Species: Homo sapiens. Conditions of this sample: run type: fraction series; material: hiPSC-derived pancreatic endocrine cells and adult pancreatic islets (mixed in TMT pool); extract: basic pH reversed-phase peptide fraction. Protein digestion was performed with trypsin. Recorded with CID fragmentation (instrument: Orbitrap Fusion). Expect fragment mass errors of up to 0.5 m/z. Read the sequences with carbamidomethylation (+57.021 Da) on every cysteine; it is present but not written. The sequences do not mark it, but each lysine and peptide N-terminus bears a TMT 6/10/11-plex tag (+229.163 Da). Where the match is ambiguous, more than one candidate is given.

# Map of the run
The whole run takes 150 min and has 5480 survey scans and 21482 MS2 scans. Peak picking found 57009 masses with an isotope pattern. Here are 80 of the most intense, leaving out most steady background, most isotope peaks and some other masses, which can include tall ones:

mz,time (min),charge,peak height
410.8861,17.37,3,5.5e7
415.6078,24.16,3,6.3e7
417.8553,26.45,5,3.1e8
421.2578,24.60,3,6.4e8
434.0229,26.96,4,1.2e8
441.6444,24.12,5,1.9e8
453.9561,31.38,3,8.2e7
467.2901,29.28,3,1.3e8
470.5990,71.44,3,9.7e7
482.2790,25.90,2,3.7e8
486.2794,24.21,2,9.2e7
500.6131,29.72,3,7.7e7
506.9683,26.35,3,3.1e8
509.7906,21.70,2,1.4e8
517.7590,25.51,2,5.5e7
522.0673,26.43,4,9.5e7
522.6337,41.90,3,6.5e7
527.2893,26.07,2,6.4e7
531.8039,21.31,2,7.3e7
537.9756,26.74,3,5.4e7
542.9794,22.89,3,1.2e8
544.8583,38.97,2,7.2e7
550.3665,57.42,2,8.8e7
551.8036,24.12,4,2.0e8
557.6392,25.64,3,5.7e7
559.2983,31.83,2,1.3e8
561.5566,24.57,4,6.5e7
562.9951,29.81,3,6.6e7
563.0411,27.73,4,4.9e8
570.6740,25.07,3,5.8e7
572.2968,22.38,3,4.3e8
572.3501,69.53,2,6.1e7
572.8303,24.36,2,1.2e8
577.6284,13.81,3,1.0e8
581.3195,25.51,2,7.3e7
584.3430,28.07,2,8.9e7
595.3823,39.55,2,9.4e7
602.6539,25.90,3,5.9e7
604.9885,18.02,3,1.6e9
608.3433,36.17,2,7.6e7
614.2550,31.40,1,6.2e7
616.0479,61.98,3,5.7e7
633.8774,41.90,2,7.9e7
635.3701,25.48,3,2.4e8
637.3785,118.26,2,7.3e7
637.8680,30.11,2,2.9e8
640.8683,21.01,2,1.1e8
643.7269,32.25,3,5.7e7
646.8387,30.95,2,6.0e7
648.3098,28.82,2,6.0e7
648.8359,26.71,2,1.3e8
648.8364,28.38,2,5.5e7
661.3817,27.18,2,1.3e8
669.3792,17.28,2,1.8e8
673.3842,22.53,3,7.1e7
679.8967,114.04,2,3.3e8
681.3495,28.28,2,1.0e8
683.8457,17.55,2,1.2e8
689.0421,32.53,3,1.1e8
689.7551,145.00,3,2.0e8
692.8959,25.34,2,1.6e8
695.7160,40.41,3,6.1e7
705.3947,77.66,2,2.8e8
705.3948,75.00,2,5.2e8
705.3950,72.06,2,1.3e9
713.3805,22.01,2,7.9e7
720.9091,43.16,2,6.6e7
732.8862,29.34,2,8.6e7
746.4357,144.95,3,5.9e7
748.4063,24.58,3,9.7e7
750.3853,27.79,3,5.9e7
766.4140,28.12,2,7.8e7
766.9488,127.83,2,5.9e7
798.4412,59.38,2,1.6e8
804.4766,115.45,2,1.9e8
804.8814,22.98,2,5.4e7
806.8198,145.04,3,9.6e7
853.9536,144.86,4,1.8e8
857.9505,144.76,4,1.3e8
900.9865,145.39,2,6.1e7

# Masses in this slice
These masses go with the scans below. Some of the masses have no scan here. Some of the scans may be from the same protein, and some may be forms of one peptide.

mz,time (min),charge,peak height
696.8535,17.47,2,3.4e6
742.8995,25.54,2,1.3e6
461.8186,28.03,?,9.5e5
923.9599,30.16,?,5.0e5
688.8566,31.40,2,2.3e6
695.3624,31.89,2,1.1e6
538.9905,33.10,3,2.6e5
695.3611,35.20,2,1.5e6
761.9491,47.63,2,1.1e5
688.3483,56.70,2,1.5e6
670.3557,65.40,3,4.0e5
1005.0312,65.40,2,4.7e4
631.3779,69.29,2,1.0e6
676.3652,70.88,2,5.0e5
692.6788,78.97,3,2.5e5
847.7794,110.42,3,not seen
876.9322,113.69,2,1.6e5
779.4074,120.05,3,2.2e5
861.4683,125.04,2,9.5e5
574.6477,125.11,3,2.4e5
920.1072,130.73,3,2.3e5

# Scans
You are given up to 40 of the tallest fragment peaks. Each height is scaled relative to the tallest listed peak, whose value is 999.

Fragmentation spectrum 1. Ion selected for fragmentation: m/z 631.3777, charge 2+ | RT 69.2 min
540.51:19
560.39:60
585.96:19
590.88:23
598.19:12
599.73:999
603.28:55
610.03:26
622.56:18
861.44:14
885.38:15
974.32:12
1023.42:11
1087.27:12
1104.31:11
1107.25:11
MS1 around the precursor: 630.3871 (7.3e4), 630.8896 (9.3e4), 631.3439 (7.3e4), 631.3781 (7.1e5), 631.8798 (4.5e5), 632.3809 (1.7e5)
What each peak is: none made
Possible identities:
1) M[Oxidation]GINSILLR (90%)
From: Novel acetylcholine receptor chaperone (TMEM35A, Q53FP2)

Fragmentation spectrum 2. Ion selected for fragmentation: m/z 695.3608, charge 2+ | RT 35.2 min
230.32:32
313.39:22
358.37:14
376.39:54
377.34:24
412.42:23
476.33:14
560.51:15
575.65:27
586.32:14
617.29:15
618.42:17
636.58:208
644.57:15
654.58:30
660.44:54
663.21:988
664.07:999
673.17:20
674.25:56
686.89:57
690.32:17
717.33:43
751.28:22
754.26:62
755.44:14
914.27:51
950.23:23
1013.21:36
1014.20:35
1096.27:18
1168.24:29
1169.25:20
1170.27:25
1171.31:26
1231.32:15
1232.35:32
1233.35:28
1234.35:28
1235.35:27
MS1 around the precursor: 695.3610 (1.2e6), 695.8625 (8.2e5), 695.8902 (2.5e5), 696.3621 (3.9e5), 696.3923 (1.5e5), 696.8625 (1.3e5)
What each peak is:
636.58 y3
751.28 y4
914.27 y5
754.26 b4
755.44 b4 isotope
Possible identities:
1) M[Oxidation]VYDMEK (90%)
From: Nicastrin (NCSTN, Q92542)

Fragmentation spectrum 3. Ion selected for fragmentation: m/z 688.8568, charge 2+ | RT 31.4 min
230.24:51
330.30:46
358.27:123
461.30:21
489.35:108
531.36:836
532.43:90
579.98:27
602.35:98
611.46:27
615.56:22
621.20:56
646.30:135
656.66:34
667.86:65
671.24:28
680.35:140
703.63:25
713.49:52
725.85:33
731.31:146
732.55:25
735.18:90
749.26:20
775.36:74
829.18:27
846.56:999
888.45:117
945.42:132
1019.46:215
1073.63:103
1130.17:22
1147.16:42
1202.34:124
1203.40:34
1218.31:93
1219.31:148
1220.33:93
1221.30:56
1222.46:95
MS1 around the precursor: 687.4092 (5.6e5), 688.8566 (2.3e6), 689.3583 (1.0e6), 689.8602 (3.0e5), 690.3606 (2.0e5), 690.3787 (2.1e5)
What each peak is:
531.36 y4
646.30 y5
775.36 y6
888.45 y7
1019.46 y8
358.27 b1
489.35 b2
602.35 b3
731.31 b4
846.56 b5
945.42 b6
1073.63 b7
713.49 b4-H2O
330.30 a1
461.30 a2
532.43 y4 isotope
Possible identities:
1) QMLEDVQER (99%)
From: Conserved oligomeric Golgi complex subunit 3 (COG3, Q96JB2)

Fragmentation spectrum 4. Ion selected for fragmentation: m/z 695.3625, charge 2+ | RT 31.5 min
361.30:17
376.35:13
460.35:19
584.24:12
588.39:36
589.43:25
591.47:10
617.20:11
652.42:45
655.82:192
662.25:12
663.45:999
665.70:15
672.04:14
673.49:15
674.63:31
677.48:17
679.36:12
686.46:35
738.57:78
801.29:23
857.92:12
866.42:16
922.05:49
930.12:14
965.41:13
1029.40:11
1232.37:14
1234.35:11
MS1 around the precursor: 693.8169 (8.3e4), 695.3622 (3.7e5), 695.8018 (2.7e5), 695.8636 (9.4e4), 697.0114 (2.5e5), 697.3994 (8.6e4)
What each peak is:
376.35 y1
652.42 y3
361.30 b1
460.35 b2
738.57 b4
686.46 p-H2O++
Possible identities:
1) MVYDM[Oxidation]EK (90%)
From: Nicastrin (NCSTN, Q92542)

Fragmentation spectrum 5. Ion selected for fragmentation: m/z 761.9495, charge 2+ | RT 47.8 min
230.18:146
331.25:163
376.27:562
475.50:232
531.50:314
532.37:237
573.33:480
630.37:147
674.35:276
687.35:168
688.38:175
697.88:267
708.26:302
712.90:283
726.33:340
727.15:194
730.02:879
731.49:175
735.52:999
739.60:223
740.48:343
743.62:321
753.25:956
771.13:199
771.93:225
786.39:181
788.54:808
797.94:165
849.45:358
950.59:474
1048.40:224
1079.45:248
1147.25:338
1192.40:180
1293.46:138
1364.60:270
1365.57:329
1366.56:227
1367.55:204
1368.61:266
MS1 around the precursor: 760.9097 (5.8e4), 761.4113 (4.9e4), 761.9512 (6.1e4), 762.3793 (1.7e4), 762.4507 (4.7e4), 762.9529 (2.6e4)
What each peak is:
376.27 y1
475.50 y2
735.52 y4
849.45 y5
950.59 y6
1079.45 y7
1192.40 y8
331.25 b1
573.33 b3
674.35 b4
788.54 b5
1048.40 b7
753.25 p-H2O++
Possible identities:
1) TLETNPYVK (99%)
From: Mitochondrial inner membrane protease ATP23 homolog (ATP23, Q9Y6H3)

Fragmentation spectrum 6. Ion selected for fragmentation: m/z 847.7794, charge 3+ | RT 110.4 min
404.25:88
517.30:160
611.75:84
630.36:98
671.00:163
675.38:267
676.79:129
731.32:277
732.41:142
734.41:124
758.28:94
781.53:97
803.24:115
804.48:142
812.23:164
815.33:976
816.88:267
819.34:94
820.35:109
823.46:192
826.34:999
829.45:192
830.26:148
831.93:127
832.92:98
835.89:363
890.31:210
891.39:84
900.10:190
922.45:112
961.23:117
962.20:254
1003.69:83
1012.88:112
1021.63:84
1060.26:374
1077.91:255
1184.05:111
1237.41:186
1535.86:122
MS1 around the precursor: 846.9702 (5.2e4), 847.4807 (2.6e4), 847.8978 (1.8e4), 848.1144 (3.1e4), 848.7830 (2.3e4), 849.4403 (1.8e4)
What each peak is: none made
Possible identities: unknown

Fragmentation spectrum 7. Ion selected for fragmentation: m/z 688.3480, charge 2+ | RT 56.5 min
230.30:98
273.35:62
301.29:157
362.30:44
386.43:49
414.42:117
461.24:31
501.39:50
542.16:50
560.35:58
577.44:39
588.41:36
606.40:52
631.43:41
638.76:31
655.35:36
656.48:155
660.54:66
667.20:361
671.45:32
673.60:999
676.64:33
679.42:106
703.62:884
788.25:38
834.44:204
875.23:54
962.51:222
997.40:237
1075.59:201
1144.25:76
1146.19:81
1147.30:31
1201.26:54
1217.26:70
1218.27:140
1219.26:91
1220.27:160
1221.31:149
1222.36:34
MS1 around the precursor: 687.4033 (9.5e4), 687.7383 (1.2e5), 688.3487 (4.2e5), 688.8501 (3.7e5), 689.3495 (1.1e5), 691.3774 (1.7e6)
What each peak is:
542.16 y4
673.60 y5
788.25 y6
962.51 y8
1075.59 y9
301.29 b1
414.42 b2
501.39 b3
588.41 b4
703.62 b5
834.44 b6
997.40 b7
362.30 y3-NH3
655.35 y5-H2O
656.48 y5-NH3
273.35 a1
386.43 a2
560.35 a4
679.42 p-H2O++
Possible identities:
1) AISSDMYFGR (99%)
From: ADP-ribosylation factor GTPase-activating protein 3 (ARFGAP3, Q9NP61)

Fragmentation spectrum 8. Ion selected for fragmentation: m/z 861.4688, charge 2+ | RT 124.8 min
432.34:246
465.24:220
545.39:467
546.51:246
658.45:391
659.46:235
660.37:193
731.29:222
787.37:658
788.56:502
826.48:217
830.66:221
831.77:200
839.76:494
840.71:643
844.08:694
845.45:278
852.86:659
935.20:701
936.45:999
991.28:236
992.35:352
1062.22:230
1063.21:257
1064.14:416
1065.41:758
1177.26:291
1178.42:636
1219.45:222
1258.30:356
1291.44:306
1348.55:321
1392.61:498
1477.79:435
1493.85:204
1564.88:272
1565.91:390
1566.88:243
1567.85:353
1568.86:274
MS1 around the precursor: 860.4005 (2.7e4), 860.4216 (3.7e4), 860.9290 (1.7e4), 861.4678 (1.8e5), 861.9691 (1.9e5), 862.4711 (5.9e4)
What each peak is:
731.29 y7
935.20 y9
1064.14 y10
1177.26 y11
432.34 b2
658.45 b4
787.37 b5
844.08 b6
991.28 b7
1062.22 b8
826.48 b6-H2O
Possible identities:
1) TTLLEGFAGVEEAR (99%)
From: Nuclear pore complex protein Nup214 (NUP214, P35658)

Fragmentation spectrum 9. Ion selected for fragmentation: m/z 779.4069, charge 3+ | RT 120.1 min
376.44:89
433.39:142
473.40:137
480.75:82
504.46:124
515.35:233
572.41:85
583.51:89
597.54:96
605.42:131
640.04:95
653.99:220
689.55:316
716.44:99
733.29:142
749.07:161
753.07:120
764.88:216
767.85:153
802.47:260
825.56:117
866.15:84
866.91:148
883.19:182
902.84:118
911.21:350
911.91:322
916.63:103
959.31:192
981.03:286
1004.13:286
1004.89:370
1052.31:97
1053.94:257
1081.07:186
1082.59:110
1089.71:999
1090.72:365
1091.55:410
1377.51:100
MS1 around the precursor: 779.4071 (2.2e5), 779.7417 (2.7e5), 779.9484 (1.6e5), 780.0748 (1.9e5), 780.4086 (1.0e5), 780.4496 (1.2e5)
What each peak is: none made
Possible identities: none found

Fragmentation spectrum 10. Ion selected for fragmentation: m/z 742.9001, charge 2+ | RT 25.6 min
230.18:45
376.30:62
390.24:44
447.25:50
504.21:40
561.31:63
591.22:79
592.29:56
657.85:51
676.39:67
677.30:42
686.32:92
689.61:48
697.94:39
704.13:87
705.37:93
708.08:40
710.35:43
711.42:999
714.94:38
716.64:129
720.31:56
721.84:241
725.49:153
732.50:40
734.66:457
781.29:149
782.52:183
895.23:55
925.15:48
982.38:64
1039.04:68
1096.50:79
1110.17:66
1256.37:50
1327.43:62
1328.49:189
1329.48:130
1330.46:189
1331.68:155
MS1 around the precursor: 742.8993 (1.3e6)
What each peak is:
376.30 y1
447.25 y2
561.31 y3
781.29 y5
390.24 b1
504.21 b2
591.22 b3
704.13 b4
686.32 b4-H2O
676.39 a4
734.66 p-NH3++
Possible identities:
1) CNSIGYNAK (99%)
From: Endothelial lipase (LIPG, Q9Y5X9)

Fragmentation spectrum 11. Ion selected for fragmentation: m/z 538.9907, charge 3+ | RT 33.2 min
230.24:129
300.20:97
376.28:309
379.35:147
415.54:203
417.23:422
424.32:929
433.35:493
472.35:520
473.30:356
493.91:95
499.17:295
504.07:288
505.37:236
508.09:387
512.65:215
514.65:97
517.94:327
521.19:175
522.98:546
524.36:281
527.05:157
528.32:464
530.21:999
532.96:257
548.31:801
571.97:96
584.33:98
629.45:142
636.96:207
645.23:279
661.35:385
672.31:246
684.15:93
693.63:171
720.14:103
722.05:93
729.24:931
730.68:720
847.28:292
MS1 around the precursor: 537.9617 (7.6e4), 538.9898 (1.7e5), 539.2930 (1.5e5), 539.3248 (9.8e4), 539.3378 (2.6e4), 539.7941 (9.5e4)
What each peak is:
376.28 y1
379.35 y4++
472.35 y6++
636.96 y9++
672.31 b4
729.24 b5
508.09 b7++
571.97 b8++
584.33 y3-NH3 or y8-H2O++
532.96 p-H2O+++
Possible identities:
1) LSLEGERQPK (99%)
From: Nuclear pore complex protein Nup214 (NUP214, P35658)

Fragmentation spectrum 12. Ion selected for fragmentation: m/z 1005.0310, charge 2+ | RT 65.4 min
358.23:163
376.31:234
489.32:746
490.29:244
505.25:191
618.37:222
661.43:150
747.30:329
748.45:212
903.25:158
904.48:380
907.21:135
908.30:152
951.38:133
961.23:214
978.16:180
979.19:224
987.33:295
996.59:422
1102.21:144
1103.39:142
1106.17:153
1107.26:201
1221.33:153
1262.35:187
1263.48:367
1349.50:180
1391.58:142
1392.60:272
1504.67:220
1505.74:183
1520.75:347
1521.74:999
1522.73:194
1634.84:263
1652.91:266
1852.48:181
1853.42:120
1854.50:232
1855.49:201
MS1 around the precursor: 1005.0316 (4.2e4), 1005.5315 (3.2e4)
What each peak is:
376.31 y1
489.32 y2
661.43 y4
903.25 y6
1262.35 y9
1391.58 y10
1504.67 y11
358.23 b1
505.25 b2
618.37 b3
747.30 b4
907.21 b5
1520.75 b11
1634.84 y12-NH3
490.29 y2 isotope
1505.74 y11 isotope
Possible identities:
1) QFLECAQNQGDIK (99%)
From: Coiled-coil-helix-coiled-coil-helix domain-containing protein 2 (CHCHD2, Q9Y6H1) (or a close relative)

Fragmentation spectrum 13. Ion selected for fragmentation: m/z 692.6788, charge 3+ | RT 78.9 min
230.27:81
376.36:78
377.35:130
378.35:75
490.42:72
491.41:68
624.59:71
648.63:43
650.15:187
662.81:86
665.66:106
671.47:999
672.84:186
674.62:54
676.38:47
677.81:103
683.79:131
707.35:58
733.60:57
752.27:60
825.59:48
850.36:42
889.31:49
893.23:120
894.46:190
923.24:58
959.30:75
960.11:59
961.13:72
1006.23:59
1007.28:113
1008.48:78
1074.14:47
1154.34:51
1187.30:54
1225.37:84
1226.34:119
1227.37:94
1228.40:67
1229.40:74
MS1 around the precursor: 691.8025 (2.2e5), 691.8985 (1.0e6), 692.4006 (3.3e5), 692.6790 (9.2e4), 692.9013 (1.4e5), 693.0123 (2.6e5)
What each peak is:
752.27 y6
889.31 y7
230.27 b3++
662.81 b10++
Possible identities:
1) DGGLQNMELHGM[Oxidation]IM[Oxidation]LR (90%)
From: Coatomer subunit delta (ARCN1, P48444)

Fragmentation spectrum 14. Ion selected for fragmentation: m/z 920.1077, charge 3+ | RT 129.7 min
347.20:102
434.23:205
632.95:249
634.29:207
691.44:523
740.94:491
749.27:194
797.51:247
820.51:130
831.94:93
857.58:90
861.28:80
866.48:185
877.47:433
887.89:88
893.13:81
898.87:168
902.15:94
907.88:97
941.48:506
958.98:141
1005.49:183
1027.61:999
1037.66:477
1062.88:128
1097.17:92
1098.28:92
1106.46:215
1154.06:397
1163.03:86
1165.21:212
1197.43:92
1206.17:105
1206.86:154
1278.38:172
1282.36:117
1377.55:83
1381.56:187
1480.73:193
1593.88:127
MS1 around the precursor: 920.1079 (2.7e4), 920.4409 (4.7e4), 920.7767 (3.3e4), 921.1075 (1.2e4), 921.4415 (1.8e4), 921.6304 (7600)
What each peak is:
347.20 y3
434.23 y4
634.29 y6
749.27 y7
820.51 y8
877.47 y9
1037.66 y10
1278.38 y12
1377.55 y13
866.48 y17++
1027.61 b6
1282.36 b9
1381.56 b10
691.44 b10++
1480.73 b11
740.94 b11++
1593.88 b12
797.51 b12++
861.28 b13++
941.48 b14++
1005.49 b16++
1062.88 b17++
1163.03 b19++
857.58 y17-H2O++
1154.06 b19-H2O++
1106.46 b18++ or b7-H2O
1206.86 b20++ or y22-H2O++
Possible identities:
1) VMEM[Oxidation]YQPSAVVLQCGADSLSGDR (60%)
2) VM[Oxidation]EMYQPSAVVLQCGADSLSGDR (40%)
From: Histone deacetylase 2 (HDAC2, Q92769)

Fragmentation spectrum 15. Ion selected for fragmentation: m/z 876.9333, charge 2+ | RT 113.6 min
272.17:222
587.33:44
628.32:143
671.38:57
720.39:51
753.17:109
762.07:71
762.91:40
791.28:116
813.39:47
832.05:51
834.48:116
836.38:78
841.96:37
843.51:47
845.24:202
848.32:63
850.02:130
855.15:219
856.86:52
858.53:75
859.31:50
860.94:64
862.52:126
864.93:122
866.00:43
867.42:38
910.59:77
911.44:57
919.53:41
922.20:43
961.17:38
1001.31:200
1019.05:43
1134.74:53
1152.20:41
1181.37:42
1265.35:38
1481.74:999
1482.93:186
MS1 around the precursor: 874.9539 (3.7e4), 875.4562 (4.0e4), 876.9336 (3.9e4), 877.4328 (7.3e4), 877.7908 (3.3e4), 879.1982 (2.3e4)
What each peak is:
272.17 y2
1481.74 b10
1482.93 b10 isotope
Possible identities:
1) YDNCWLALTDPR (90%)
From: Phosphoenolpyruvate carboxykinase, cytosolic [GTP] (PCK1, P35558)

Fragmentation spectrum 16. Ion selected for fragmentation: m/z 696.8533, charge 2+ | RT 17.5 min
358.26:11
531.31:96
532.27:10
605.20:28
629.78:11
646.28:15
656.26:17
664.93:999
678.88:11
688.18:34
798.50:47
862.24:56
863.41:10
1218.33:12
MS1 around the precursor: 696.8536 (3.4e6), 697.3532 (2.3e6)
Relative to scan 3, this peptide measures about 15.99 Da heavier. Shared peaks include scan 3's b1 and y4. Shifted by that mass: that scan's b5 to 862.24.
What each peak is:
531.31 y4
358.26 b1
862.24 b5
532.27 y4 isotope
863.41 b5 isotope
Possible identities:
1) QM[Oxidation]LEDVQER (90%)
From: Conserved oligomeric Golgi complex subunit 3 (COG3, Q96JB2)

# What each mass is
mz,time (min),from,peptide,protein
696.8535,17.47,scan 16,QM[Oxidation]LEDVQER,COG3
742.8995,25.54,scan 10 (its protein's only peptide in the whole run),CNSIGYNAK,LIPG (rests on one peptide)
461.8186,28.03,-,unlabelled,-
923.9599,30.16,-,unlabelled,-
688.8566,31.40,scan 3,QMLEDVQER,COG3
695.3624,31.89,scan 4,MVYDM[Oxidation]EK,NCSTN
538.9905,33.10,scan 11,LSLEGERQPK,NUP214
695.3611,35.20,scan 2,M[Oxidation]VYDMEK,NCSTN
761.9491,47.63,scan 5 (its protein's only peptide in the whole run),TLETNPYVK,ATP23 (rests on one peptide)
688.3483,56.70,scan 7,AISSDMYFGR,ARFGAP3
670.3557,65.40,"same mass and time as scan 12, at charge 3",QFLECAQNQGDIK,CHCHD2 (or a close relative)
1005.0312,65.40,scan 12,QFLECAQNQGDIK,CHCHD2 (or a close relative)
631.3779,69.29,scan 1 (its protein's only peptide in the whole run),M[Oxidation]GINSILLR,TMEM35A (rests on one peptide)
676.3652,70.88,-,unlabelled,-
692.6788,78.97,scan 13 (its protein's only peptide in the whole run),DGGLQNMELHGM[Oxidation]IM[Oxidation]LR,ARCN1 (rests on one peptide)
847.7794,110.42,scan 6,unlabelled,-
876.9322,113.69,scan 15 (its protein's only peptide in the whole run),YDNCWLALTDPR,PCK1 (rests on one peptide)
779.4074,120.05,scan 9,unlabelled,-
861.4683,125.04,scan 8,TTLLEGFAGVEEAR,NUP214
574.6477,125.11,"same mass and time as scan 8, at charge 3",TTLLEGFAGVEEAR,NUP214
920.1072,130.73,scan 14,VMEM[Oxidation]YQPSAVVLQCGADSLSGDR (site uncertain),HDAC2

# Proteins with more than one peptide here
- Scans 8 and 11: 2 peptides of Nuclear pore complex protein Nup214 (NUP214, P35658). These scans cover residues 420-429 and 770-783 of its 2090 residues.